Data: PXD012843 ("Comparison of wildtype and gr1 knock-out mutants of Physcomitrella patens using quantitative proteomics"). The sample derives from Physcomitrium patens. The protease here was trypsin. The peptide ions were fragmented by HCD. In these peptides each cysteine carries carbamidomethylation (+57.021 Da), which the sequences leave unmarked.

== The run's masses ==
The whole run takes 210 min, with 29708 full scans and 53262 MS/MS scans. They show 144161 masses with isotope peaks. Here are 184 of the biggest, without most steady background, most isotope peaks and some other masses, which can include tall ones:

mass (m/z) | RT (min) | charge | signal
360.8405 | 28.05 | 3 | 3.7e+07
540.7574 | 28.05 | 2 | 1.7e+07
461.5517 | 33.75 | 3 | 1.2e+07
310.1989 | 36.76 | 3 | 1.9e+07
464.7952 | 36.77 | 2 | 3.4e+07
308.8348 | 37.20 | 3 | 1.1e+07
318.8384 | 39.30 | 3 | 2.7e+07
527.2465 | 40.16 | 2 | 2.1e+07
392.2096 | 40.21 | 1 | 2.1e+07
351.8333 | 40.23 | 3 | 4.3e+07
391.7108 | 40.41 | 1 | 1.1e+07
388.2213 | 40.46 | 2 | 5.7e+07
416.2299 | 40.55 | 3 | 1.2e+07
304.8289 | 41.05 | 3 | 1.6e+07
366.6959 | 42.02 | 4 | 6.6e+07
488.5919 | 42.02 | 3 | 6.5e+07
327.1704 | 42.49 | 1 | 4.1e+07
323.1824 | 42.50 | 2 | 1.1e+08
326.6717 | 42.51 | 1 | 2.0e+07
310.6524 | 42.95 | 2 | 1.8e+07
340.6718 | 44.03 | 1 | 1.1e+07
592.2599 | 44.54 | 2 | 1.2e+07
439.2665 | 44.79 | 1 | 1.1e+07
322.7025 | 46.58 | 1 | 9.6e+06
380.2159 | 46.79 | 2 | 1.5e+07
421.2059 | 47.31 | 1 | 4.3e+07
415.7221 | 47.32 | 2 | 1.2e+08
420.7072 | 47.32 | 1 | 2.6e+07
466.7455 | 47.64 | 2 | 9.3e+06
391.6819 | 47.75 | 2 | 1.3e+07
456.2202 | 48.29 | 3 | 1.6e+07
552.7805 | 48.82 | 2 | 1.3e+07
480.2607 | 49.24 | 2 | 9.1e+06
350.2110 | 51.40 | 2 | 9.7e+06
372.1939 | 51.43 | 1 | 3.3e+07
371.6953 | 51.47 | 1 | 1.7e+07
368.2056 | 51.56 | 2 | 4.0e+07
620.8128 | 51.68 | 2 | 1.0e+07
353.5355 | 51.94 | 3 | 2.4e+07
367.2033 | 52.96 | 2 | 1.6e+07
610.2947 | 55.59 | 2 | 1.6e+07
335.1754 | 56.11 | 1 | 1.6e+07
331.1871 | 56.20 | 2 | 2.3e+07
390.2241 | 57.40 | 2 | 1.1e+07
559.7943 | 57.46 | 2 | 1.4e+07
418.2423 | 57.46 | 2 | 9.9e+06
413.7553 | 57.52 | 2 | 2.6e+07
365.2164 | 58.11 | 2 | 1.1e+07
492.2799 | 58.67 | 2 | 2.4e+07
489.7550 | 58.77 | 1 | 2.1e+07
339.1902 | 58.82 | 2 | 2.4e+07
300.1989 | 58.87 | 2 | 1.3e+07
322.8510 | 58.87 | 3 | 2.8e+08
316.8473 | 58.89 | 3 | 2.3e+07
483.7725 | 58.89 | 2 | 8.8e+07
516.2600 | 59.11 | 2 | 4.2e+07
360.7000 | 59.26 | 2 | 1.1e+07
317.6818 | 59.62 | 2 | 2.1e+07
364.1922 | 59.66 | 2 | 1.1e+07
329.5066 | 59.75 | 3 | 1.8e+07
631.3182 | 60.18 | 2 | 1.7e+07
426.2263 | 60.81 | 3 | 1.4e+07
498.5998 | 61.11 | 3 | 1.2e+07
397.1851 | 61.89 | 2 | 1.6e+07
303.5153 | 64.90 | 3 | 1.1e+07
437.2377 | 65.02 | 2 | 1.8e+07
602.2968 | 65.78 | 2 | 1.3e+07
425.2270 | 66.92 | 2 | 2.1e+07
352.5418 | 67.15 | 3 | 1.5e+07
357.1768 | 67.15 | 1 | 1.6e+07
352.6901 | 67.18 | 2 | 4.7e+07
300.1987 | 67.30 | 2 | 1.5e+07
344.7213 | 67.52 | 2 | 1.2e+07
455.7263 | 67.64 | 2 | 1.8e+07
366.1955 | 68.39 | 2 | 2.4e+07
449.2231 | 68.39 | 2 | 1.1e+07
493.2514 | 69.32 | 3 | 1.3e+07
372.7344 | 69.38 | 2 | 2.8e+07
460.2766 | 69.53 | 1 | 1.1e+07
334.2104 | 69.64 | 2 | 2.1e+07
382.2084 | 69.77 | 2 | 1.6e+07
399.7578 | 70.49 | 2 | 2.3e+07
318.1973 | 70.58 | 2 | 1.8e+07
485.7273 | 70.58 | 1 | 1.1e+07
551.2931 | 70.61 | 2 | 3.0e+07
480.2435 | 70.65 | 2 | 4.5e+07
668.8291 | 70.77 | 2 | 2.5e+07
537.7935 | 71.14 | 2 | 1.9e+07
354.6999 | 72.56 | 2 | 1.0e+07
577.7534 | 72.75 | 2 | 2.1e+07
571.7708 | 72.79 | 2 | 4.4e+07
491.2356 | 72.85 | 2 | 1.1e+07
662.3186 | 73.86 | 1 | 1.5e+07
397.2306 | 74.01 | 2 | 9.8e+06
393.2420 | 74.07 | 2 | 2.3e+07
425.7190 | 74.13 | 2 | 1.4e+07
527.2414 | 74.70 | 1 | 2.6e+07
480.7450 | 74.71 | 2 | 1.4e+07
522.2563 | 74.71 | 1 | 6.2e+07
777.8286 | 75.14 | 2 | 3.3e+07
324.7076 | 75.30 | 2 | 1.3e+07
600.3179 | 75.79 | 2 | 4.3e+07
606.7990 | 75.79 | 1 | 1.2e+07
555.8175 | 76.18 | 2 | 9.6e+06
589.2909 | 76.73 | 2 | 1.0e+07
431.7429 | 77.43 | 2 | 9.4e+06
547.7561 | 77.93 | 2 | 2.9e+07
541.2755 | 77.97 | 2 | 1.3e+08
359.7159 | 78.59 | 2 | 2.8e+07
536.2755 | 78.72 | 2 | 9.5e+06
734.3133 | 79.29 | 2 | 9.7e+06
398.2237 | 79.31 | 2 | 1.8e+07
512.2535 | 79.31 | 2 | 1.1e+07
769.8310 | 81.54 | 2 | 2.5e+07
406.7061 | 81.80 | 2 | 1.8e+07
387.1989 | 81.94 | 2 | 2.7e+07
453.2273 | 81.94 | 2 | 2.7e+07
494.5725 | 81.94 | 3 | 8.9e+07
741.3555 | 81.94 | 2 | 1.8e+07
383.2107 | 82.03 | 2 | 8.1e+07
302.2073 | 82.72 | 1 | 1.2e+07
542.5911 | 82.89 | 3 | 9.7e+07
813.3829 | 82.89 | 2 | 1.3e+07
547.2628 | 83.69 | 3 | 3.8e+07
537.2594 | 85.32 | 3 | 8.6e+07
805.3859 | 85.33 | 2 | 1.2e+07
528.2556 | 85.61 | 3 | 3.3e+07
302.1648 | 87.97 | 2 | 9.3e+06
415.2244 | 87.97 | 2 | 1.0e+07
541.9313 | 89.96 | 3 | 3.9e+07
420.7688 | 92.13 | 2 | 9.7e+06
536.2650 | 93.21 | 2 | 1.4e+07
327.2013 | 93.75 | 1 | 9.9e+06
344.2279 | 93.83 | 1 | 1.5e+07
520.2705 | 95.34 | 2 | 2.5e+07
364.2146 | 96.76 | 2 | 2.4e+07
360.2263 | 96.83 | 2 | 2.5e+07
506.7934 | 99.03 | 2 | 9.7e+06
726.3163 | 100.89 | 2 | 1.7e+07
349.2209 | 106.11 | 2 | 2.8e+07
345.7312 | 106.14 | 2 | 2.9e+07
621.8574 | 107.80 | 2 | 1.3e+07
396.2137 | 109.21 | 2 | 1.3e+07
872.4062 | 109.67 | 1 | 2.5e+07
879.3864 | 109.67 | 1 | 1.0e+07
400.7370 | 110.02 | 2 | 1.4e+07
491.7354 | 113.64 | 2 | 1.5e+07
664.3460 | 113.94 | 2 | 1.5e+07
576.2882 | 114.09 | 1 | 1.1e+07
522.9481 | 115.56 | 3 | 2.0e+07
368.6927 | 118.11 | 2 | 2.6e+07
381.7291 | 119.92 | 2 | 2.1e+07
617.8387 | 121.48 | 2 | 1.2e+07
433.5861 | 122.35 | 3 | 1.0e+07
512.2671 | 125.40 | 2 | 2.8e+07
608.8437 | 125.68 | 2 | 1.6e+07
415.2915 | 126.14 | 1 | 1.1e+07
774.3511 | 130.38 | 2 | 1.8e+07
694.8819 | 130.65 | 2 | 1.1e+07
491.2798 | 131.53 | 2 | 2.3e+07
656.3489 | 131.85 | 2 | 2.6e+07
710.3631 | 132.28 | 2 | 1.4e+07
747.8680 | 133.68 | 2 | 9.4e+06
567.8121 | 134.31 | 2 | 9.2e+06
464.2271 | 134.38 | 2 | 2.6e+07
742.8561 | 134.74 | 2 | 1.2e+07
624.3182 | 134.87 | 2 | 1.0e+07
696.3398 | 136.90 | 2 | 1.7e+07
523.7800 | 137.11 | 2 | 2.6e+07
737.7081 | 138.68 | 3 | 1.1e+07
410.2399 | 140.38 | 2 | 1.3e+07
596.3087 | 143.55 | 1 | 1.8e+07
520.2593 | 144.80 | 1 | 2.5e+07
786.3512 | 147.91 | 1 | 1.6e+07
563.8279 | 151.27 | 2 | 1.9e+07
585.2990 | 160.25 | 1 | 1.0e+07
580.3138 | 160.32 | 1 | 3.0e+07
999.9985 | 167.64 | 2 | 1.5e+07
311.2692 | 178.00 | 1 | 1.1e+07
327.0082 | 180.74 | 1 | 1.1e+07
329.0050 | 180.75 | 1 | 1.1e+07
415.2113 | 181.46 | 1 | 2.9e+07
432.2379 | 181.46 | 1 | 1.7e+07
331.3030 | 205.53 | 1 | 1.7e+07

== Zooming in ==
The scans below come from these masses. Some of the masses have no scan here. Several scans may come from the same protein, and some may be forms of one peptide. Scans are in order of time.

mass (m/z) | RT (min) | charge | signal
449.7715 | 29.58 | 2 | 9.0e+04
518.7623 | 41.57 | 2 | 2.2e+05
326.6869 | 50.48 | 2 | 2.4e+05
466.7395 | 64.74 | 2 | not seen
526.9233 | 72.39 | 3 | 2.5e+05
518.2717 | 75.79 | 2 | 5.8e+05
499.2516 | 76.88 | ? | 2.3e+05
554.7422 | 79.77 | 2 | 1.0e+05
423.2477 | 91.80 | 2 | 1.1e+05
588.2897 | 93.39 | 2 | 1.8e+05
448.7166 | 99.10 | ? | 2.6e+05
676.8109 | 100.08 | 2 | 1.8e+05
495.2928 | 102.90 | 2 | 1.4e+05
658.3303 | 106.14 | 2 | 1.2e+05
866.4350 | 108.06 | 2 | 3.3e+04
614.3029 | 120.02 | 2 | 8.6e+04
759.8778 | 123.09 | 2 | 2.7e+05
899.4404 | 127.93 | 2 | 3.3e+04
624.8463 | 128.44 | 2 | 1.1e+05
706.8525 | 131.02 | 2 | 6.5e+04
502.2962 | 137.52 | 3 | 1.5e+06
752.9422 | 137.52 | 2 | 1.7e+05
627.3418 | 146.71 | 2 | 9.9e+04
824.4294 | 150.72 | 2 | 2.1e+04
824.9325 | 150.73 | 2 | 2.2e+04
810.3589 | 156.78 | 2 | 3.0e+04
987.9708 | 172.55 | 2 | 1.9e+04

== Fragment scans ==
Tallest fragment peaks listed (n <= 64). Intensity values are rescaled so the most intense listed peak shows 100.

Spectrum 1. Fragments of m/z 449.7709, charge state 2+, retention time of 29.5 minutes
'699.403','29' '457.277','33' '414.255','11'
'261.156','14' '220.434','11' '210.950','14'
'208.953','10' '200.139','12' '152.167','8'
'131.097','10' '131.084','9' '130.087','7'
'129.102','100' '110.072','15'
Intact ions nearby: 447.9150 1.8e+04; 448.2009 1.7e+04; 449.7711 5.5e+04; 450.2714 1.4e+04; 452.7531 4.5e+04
What it could be:
* AKLEPVGGK: 90%
Protein: Mitochondrial import receptor subunit TOM7 (LOC112294653, A9SCB2)
Labelled peaks: 261.156 (y3), 457.277 (y5), 699.403 (y7), 414.255 (y8++), 200.139 (b2), 129.102 (y1-H2O), 130.087 (y1-NH3)

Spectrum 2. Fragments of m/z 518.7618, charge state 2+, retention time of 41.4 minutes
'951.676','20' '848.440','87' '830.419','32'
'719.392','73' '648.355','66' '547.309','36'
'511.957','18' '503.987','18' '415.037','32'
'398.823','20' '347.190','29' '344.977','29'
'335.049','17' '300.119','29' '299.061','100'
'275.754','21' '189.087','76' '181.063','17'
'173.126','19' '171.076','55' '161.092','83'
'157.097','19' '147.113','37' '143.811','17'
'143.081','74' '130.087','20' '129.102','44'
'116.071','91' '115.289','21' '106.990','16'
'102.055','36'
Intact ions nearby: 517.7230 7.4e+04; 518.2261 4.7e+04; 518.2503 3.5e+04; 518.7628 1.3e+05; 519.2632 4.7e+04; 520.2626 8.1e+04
What it could be:
* STEATSLAEK: 99%
Protein: Alcohol dehydrogenase-like C-terminal domain-containing protein (LOC112294632, A9RSM1)
Labelled peaks: 147.113 (y1), 347.190 (y3), 547.309 (y5), 648.355 (y6), 719.392 (y7), 848.440 (y8), 189.087 (b2), 129.102 (y1-H2O), 130.087 (y1-NH3), 830.419 (y8-H2O), 171.076 (b2-H2O), 300.119 (b3-H2O), 161.092 (a2), 102.055 (immonium E)

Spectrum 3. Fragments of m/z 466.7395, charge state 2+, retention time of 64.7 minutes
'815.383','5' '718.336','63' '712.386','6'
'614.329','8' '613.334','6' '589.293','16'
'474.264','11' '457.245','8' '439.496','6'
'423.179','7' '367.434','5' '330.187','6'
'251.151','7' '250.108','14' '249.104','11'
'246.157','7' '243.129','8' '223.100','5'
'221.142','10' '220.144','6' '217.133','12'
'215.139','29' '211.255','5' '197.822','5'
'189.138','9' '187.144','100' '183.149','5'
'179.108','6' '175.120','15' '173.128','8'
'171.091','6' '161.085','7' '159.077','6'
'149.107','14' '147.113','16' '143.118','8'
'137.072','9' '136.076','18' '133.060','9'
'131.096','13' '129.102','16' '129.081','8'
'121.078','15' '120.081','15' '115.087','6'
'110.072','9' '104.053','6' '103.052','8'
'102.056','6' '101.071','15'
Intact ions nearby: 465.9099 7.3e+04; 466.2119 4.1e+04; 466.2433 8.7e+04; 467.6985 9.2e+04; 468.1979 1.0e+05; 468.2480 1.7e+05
What it could be:
* TLEDEVAR: 90%
Protein: asparagine--tRNA ligase (LOC112289564, A0A2K1JPT8)
Labelled peaks: 175.120 (y1), 246.157 (y2), 474.264 (y4), 589.293 (y5), 718.336 (y6), 215.139 (b2), 457.245 (y4-NH3), 187.144 (a2), 102.056 (immonium E)

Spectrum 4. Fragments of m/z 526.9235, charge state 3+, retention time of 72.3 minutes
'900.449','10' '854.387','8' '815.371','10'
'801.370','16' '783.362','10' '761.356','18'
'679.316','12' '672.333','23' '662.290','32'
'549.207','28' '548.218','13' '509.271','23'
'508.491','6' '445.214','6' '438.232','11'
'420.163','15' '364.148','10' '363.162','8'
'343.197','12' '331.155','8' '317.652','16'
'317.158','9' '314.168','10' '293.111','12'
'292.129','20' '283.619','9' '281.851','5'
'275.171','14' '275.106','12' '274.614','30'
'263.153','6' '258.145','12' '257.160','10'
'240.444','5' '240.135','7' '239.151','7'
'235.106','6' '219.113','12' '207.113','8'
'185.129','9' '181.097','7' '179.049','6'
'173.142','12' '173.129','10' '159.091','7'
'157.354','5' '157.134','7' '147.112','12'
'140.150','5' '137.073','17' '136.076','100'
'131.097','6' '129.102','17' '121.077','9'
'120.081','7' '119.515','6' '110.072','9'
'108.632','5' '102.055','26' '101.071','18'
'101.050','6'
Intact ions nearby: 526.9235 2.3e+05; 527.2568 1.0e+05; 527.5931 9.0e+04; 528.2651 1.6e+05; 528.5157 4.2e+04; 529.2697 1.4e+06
What it could be:
* QGNHEIVEYAYQK: 99%
Protein: Coatomer subunit alpha (LOC112279039, A0A2K1L2U3)
Labelled peaks: 147.112 (y1), 275.171 (y2), 438.232 (y3), 509.271 (y4), 672.333 (y5), 801.370 (y6), 900.449 (y7), 283.619 (b5++), 679.316 (b6), 129.102 (y1-H2O), 257.160 (y2-H2O), 258.145 (y2-NH3), 783.362 (y6-H2O), 420.163 (b4-NH3), 548.218 (b5-H2O), 549.207 (b5-NH3), 274.614 (b5-H2O++), 275.106 (b5-NH3++), 662.290 (b6-NH3), 331.155 (b6-H2O++), 761.356 (b7-NH3), 445.214 (b8-H2O++), 101.071 (a1), 207.113 (int. YA-CO), 235.106 (int. YA), 292.129 (int. YQ), 293.111 (int. EY), 364.148 (int. EYA), 102.055 (immonium E), 110.072 (immonium H), 136.076 (immonium Y)

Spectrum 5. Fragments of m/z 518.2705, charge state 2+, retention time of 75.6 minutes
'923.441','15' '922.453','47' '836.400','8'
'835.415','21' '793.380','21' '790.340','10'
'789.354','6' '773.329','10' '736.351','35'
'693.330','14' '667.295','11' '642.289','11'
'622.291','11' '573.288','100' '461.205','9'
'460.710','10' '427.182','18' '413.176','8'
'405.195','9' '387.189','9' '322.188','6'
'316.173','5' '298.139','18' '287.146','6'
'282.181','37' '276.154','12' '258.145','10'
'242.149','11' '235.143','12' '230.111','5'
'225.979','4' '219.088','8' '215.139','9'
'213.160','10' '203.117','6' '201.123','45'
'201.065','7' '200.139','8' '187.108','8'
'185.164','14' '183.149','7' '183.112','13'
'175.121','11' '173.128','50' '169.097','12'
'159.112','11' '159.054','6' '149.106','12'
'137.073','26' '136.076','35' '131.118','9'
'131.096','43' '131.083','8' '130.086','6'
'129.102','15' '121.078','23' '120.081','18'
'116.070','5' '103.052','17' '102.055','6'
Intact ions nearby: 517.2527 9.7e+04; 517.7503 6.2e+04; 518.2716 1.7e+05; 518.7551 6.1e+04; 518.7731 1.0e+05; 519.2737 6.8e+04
What it could be:
* ISVYPAEEK: 99%
Protein: Large ribosomal subunit protein bL27c (LOC112295195, A9RNJ1)
Labelled peaks: 276.154 (y2), 405.195 (y3), 573.288 (y5), 287.146 (y5++), 736.351 (y6), 835.415 (y7), 922.453 (y8), 201.123 (b2), 129.102 (y1-H2O), 130.086 (y1-NH3), 258.145 (y2-H2O), 387.189 (y3-H2O), 230.111 (y4-NH3++), 183.112 (b2-H2O), 282.181 (b3-H2O), 173.128 (a2), 159.112 (int. SV-CO), 169.097 (int. PA), 187.108 (int. SV), 298.139 (int. PAE), 427.182 (int. PAEE), 102.055 (immonium E), 136.076 (immonium Y)

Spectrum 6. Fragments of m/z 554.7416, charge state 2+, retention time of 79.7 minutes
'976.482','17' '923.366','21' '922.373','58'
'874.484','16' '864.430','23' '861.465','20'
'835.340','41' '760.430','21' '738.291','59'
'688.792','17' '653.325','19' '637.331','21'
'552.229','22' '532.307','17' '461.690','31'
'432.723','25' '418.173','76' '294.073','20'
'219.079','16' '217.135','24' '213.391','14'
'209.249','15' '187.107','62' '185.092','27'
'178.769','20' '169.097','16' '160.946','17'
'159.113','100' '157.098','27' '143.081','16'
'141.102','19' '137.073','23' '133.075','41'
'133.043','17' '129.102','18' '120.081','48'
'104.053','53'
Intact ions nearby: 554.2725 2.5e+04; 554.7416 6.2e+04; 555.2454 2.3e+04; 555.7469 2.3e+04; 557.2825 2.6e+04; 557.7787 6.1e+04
What it could be:
* SVSPADDMMR: 90%
Protein: Coatomer subunit alpha (LOC112279039, A0A2K1L2U3)
Labelled peaks: 552.229 (y4), 738.291 (y6), 835.340 (y7), 418.173 (y7++), 922.373 (y8), 461.690 (y8++), 187.107 (b2), 169.097 (b2-H2O), 159.113 (a2), 157.098 (int. SP-CO), 185.092 (int. SP), 104.053 (immonium M)

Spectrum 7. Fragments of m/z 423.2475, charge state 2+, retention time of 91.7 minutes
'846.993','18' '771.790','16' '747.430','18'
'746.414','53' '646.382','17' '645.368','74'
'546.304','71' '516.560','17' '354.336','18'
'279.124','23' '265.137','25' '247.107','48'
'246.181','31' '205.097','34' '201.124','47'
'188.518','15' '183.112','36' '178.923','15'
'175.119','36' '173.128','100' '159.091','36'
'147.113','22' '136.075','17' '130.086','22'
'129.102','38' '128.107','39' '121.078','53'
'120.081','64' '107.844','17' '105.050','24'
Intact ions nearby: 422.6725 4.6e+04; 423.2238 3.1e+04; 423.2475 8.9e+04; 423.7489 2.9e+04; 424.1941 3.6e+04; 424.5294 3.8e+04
What it could be:
* VTVGGWVK: 95%
Protein: asparagine--tRNA ligase (LOC112289564, A0A2K1JPT8)
Labelled peaks: 147.113 (y1), 246.181 (y2), 546.304 (y5), 645.368 (y6), 746.414 (y7), 201.124 (b2), 129.102 (y1-H2O), 130.086 (y1-NH3), 265.137 (y5-NH3++), 183.112 (b2-H2O), 173.128 (a2), 159.091 (immonium W)

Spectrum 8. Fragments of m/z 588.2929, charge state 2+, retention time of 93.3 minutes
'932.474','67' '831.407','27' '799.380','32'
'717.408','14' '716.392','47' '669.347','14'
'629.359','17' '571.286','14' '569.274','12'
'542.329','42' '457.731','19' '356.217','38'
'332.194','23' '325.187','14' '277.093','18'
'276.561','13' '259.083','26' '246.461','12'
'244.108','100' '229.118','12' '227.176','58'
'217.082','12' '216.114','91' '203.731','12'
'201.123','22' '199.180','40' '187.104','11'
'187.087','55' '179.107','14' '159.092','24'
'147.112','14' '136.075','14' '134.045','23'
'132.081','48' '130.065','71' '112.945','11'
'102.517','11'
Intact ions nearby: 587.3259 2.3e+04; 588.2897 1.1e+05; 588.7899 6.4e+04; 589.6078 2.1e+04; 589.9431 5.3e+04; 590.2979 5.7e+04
What it could be:
* GWTDSSPINAK: 90%
Protein: Coatomer subunit alpha (LOC112279039, A0A2K1L2U3)
Labelled peaks: 147.112 (y1), 332.194 (y3), 542.329 (y5), 629.359 (y6), 716.392 (y7), 932.474 (y9), 244.108 (b2), 201.123 (y2-NH3), 457.731 (y9-H2O++), 216.114 (a2), 217.082 (int. TD), 325.187 (int. PIN), 159.092 (immonium W)

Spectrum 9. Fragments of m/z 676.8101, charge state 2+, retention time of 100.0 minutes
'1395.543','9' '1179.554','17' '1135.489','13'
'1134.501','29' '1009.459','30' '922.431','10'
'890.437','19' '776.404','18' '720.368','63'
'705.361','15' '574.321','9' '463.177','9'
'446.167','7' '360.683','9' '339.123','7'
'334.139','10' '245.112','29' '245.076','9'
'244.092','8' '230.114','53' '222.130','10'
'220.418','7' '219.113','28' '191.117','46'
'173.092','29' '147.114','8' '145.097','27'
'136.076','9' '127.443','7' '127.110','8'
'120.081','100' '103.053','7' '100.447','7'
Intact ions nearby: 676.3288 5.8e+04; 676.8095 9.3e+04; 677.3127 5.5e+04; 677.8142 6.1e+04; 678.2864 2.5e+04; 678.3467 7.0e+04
What it could be:
* FADENAMNEAIK: 99%
Protein: RRM domain-containing protein (LOC112284810, A0A2K1KA61)
Labelled peaks: 147.114 (y1), 574.321 (y5), 705.361 (y6), 776.404 (y7), 890.437 (y8), 1134.501 (y10), 219.113 (b2), 334.139 (b3), 463.177 (b4), 191.117 (a2), 244.092 (int. EN), 245.076 (int. DE), 120.081 (immonium F)

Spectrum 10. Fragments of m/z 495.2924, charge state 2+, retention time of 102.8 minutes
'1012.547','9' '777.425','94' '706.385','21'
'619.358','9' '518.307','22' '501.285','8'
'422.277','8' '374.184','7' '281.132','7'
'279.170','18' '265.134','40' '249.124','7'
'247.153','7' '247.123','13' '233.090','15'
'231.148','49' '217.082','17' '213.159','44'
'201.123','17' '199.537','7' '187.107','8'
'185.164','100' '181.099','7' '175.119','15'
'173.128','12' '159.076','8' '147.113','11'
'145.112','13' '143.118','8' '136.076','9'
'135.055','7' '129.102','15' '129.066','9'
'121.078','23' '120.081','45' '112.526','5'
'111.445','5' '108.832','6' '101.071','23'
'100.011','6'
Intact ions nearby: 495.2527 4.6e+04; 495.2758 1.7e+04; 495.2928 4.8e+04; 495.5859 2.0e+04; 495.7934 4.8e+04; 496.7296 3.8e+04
What it could be:
* LVASTPFVR: 99%
Protein: asparagine--tRNA ligase (LOC112289564, A0A2K1JPT8)
Labelled peaks: 175.119 (y1), 518.307 (y4), 619.358 (y5), 706.385 (y6), 777.425 (y7), 213.159 (b2), 501.285 (y4-NH3), 185.164 (a2), 159.076 (int. AS), 120.081 (immonium F)

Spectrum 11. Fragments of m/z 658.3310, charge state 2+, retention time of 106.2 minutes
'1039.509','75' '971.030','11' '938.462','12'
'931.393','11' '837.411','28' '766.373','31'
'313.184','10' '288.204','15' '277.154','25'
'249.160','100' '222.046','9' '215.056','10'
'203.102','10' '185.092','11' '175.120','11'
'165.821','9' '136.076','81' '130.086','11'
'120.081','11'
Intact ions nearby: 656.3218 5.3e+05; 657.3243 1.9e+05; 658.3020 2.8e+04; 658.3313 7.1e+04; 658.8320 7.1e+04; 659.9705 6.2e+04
What it could be:
* YITTAGEYELR: 99%
Protein: MHD domain-containing protein (LOC112295273, A9TUU6)
Labelled peaks: 175.120 (y1), 288.204 (y2), 766.373 (y6), 837.411 (y7), 938.462 (y8), 1039.509 (y9), 277.154 (b2), 249.160 (a2), 185.092 (int. TT-H2O), 203.102 (int. TT), 136.076 (immonium Y)

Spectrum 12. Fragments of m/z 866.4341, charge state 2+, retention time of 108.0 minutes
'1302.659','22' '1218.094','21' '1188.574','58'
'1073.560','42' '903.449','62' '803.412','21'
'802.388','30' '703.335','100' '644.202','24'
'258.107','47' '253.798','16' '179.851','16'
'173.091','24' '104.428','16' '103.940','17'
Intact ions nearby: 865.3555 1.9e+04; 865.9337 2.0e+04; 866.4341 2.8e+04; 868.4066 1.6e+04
What it could be:
* TAEQLDGLTVGGENAGAK selected as M+1: 90%
Protein: Translation machinery-associated protein 22 (LOC112289730, A9SEK1)
Labelled peaks: 703.335 (y8), 903.449 (y10), 1073.560 (y12), 1188.574 (y13), 173.091 (b2), 258.107 (int. EQ)

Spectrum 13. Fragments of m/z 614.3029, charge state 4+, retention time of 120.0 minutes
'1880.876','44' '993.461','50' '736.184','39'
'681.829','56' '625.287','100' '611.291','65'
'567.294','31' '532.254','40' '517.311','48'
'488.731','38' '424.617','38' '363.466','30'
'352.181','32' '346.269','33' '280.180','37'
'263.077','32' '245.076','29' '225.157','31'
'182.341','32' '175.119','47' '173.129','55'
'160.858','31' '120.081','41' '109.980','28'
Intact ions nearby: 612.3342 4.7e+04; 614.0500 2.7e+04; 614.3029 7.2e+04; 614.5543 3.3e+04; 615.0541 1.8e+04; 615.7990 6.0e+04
What it could be:
* TVQFHHESPWIVSASDDQTIR selected as M+1: 90%
Protein: Coatomer subunit alpha (LOC112279039, A0A2K1L2U3)
Labelled peaks: 175.119 (y1), 517.311 (y4), 532.254 (b9++), 625.287 (b10++), 681.829 (b11++), 173.129 (a2), 120.081 (immonium F)

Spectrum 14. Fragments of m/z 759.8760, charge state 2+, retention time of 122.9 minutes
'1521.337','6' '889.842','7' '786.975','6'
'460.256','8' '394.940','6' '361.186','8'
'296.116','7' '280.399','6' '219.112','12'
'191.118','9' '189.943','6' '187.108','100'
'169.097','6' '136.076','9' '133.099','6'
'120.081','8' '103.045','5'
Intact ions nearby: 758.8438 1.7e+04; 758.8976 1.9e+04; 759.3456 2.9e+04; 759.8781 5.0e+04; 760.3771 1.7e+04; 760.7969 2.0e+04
What it could be:
* FAVAAAPAATESSSAPA: 60%
Protein: 60S acidic ribosomal protein P0 (LOC112284913, A9RZU5), if the peptide is right
Labelled peaks: 187.108 (y2), 219.112 (b2), 460.256 (b5), 169.097 (y2-H2O), 191.118 (a2), 120.081 (immonium F)

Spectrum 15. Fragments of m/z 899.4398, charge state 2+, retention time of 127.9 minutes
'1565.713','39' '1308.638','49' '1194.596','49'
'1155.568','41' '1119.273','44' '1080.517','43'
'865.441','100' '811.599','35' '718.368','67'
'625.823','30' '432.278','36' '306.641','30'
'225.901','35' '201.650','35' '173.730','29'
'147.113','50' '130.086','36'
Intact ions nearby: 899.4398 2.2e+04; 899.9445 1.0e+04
What it could be:
* LTQM[Oxidation]NTDLFGGGDSVVK: 90%
Protein: Coatomer subunit alpha (LOC112279039, A0A2K1L2U3)
Labelled peaks: 147.113 (y1), 432.278 (y4), 718.368 (y8), 865.441 (y9), 1194.596 (y12), 1308.638 (y13), 1080.517 (b9), 130.086 (y1-NH3), 1565.713 (y15-H2O)

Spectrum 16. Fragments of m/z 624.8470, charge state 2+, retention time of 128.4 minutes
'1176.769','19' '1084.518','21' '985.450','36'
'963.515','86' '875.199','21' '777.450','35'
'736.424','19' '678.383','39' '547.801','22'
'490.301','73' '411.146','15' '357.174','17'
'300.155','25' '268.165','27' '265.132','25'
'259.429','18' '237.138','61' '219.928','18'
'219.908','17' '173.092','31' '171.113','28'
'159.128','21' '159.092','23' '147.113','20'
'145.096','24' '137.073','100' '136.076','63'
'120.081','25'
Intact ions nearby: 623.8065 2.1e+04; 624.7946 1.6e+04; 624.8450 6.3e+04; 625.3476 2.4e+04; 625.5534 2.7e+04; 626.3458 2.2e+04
What it could be:
* ATLGEVSTPFVK: 99%
Protein: a variant or close relative of Coatomer subunit alpha (LOC112279039, A0A2K1L2U3)
Labelled peaks: 147.113 (y1), 490.301 (y4), 678.383 (y6), 777.450 (y7), 963.515 (y9), 173.092 (b2), 268.165 (b3-H2O), 145.096 (a2), 300.155 (int. LGE), 120.081 (immonium F)

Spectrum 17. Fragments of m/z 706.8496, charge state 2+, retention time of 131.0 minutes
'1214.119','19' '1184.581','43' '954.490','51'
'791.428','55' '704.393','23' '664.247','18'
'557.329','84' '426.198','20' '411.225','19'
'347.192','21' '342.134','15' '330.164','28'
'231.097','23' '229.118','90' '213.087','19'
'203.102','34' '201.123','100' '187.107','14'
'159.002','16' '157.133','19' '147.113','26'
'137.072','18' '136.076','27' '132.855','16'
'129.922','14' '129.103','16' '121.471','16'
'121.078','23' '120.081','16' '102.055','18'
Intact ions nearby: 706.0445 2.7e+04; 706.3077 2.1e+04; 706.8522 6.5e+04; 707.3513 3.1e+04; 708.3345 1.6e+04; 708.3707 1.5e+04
What it could be:
* VETEYSFPLAEK: 99%
Protein: 60S acidic ribosomal protein P0 (LOC112284913, A9RZU5)
Labelled peaks: 147.113 (y1), 347.192 (y3), 557.329 (y5), 704.393 (y6), 791.428 (y7), 954.490 (y8), 1184.581 (y10), 229.118 (b2), 330.164 (b3), 129.103 (y1-H2O), 201.123 (a2), 203.102 (int. ET-CO), 213.087 (int. ET-H2O), 231.097 (int. ET), 411.225 (int. PLAE), 102.055 (immonium E), 120.081 (immonium F), 136.076 (immonium Y)

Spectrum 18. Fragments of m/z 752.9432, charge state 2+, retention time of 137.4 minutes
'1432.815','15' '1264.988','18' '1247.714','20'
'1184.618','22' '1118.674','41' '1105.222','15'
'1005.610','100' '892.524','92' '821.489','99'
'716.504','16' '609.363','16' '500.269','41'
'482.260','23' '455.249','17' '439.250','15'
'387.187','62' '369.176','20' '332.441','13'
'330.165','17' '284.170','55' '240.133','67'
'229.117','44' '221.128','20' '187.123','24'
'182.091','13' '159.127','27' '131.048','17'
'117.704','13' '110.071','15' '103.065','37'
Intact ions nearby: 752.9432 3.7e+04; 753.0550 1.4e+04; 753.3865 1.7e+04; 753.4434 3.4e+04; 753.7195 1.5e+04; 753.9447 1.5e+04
What it could be:
* GTVEIIAPVELVHK: 90%
Protein: 60S acidic ribosomal protein P0 (LOC112284913, A9RZU5)
Labelled peaks: 284.170 (y2), 821.489 (y7), 892.524 (y8), 1005.610 (y9), 1118.674 (y10), 1247.714 (y11), 387.187 (b4), 500.269 (b5), 240.133 (b3-H2O), 369.176 (b4-H2O), 482.260 (b5-H2O), 229.117 (int. VE), 330.165 (int. TVE), 439.250 (int. PVEL), 110.071 (immonium H)

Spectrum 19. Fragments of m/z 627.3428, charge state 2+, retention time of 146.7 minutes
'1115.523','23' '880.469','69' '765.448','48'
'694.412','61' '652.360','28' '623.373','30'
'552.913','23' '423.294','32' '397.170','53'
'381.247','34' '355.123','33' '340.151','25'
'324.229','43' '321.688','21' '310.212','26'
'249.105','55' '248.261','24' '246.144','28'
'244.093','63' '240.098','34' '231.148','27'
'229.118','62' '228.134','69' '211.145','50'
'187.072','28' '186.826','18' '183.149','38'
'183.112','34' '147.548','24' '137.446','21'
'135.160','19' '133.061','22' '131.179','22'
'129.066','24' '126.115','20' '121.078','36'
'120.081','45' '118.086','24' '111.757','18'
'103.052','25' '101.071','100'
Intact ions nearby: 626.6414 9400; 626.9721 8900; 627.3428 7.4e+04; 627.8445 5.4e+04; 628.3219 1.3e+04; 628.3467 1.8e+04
What it could be:
* LPLVAEAADQQV: 99%
Protein: Protein TIC 20 (LOC112290130, A0A2K1JLE8)
Labelled peaks: 118.086 (y1), 246.144 (y2), 211.145 (b2), 324.229 (b3), 423.294 (b4), 623.373 (b6), 694.412 (b7), 765.448 (b8), 880.469 (b9), 228.134 (y2-H2O), 229.118 (y2-NH3), 183.149 (a2), 310.212 (int. PLV), 381.247 (int. PLVA), 101.071 (immonium Q)

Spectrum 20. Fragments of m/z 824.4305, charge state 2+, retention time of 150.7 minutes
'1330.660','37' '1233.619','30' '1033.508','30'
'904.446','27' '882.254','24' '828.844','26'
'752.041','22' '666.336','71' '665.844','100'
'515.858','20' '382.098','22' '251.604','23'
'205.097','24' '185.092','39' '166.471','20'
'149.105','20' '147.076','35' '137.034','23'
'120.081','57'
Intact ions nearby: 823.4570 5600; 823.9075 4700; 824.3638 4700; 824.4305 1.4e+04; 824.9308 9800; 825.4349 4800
What it could be:
* FGLPSIEAEETVVEK: 90%
Protein: MHD domain-containing protein (LOC112295273, A9TUU6)
Labelled peaks: 904.446 (y8), 1033.508 (y9), 1233.619 (y11), 1330.660 (y12), 665.844 (y12++), 205.097 (b2), 185.092 (int. PS), 120.081 (immonium F)

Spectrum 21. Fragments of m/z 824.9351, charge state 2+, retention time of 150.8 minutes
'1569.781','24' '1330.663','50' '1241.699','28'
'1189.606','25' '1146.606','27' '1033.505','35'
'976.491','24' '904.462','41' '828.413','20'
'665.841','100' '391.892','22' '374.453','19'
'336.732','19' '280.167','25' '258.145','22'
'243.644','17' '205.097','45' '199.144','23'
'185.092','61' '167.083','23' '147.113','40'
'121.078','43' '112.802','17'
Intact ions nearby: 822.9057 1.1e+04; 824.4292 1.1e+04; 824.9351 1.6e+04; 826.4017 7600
What it could be:
* FGLPSIEAEETVVEK selected as M+1: 90%
Protein: MHD domain-containing protein (LOC112295273, A9TUU6)
Labelled peaks: 147.113 (y1), 904.462 (y8), 1033.505 (y9), 1330.663 (y12), 665.841 (y12++), 205.097 (b2), 258.145 (y2-H2O), 167.083 (int. PS-H2O), 185.092 (int. PS), 199.144 (int. VV)

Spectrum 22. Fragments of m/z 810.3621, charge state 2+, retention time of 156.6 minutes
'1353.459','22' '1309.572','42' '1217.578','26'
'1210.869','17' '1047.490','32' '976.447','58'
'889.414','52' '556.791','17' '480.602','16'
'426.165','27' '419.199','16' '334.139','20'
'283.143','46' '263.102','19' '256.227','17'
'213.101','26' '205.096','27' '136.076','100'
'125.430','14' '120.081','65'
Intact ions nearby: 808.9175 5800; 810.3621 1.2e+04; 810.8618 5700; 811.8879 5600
What it could be:
* YFDFASPWEQSSR: 90%
Protein: NADH dehydrogenase [ubiquinone] iron-sulfur protein 3 (nad9, Q1XGA5)
Labelled peaks: 889.414 (y7), 976.447 (y8), 1047.490 (y9), 1309.572 (y11), 426.165 (b3), 283.143 (a2), 263.102 (int. FD), 334.139 (int. DFA), 120.081 (immonium F), 136.076 (immonium Y)

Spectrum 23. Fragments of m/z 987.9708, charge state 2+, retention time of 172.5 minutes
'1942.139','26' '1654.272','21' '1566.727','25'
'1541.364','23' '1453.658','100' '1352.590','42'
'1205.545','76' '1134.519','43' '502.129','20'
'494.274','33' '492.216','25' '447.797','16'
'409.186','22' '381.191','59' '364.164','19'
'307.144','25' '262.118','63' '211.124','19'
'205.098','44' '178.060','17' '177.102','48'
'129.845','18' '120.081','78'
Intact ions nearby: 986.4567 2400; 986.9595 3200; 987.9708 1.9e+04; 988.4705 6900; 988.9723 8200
What it could be:
* GFGFITFADENAMNEAIK: 90%
Protein: RRM domain-containing protein (LOC112284810, A0A2K1KA61)
Labelled peaks: 1134.519 (y10), 1205.545 (y11), 1352.590 (y12), 1453.658 (y13), 1566.727 (y14), 205.098 (b2), 262.118 (b3), 409.186 (b4), 177.102 (a2), 381.191 (a4), 120.081 (immonium F)

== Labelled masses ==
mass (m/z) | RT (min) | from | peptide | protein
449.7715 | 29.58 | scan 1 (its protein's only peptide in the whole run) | AKLEPVGGK | Mitochondrial import receptor subunit TOM7 (A9SCB2) (rests on one peptide)
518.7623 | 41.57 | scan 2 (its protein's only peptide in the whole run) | STEATSLAEK | Alcohol dehydrogenase-like C-terminal domain-containing protein (A9RSM1) (rests on one peptide)
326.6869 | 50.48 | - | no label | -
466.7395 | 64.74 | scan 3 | TLEDEVAR | asparagine--tRNA ligase (A0A2K1JPT8)
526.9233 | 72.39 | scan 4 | QGNHEIVEYAYQK | Coatomer subunit alpha (A0A2K1L2U3)
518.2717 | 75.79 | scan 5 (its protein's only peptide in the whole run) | ISVYPAEEK | Large ribosomal subunit protein bL27c (A9RNJ1) (rests on one peptide)
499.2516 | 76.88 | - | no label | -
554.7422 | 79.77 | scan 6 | SVSPADDMMR | Coatomer subunit alpha (A0A2K1L2U3)
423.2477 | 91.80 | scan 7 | VTVGGWVK | asparagine--tRNA ligase (A0A2K1JPT8)
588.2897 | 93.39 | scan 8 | GWTDSSPINAK | Coatomer subunit alpha (A0A2K1L2U3)
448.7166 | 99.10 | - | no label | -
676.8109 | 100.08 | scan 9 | FADENAMNEAIK | RRM domain-containing protein (A0A2K1KA61)
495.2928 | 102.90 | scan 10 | LVASTPFVR | asparagine--tRNA ligase (A0A2K1JPT8)
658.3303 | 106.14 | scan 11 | YITTAGEYELR | MHD domain-containing protein (A9TUU6)
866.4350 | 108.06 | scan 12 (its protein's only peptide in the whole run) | TAEQLDGLTVGGENAGAK selected as M+1 | Translation machinery-associated protein 22 (A9SEK1) (rests on one peptide)
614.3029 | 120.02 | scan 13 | TVQFHHESPWIVSASDDQTIR selected as M+1 | Coatomer subunit alpha (A0A2K1L2U3)
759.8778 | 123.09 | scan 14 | FAVAAAPAATESSSAPA (uncertain) | 60S acidic ribosomal protein P0 (A9RZU5), if the peptide is right
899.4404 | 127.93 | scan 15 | LTQM[Oxidation]NTDLFGGGDSVVK | Coatomer subunit alpha (A0A2K1L2U3)
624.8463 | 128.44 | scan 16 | ATLGEVSTPFVK | a variant or close relative of Coatomer subunit alpha (A0A2K1L2U3)
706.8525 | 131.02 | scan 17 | VETEYSFPLAEK | 60S acidic ribosomal protein P0 (A9RZU5)
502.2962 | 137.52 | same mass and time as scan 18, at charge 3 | GTVEIIAPVELVHK | 60S acidic ribosomal protein P0 (A9RZU5)
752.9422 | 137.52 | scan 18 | GTVEIIAPVELVHK | 60S acidic ribosomal protein P0 (A9RZU5)
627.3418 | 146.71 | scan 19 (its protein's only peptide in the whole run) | LPLVAEAADQQV | Protein TIC 20 (A0A2K1JLE8) (rests on one peptide)
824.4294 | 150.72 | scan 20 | FGLPSIEAEETVVEK | MHD domain-containing protein (A9TUU6)
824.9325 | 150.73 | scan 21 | FGLPSIEAEETVVEK selected as M+1 | MHD domain-containing protein (A9TUU6)
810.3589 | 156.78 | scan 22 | YFDFASPWEQSSR | nad9
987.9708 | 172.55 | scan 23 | GFGFITFADENAMNEAIK | RRM domain-containing protein (A0A2K1KA61)

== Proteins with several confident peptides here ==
- Scans 3, 7 and 10: 3 peptides of asparagine--tRNA ligase (LOC112289564, A0A2K1JPT8). These scans cover residues 2-9, 67-74 and 418-426 of its 583 residues.
- Scans 4, 6, 8, 13, 15 and 16: 6 peptides of Coatomer subunit alpha (LOC112279039, A0A2K1L2U3) or of its close relatives.
- Scans 9 and 23: 2 peptides of RRM domain-containing protein (LOC112284810, A0A2K1KA61). These scans cover residues 47-64 of its 170 residues.
- Scans 11, 20 and 21: 2 peptides of MHD domain-containing protein (LOC112295273, A9TUU6). These scans cover residues 363-377 and 416-426 of its 427 residues.
- Scans 17 and 18: 2 peptides of 60S acidic ribosomal protein P0 (LOC112284913, A9RZU5). These scans cover residues 153-166 and 256-267 of its 319 residues. Scan 14 may belong here too.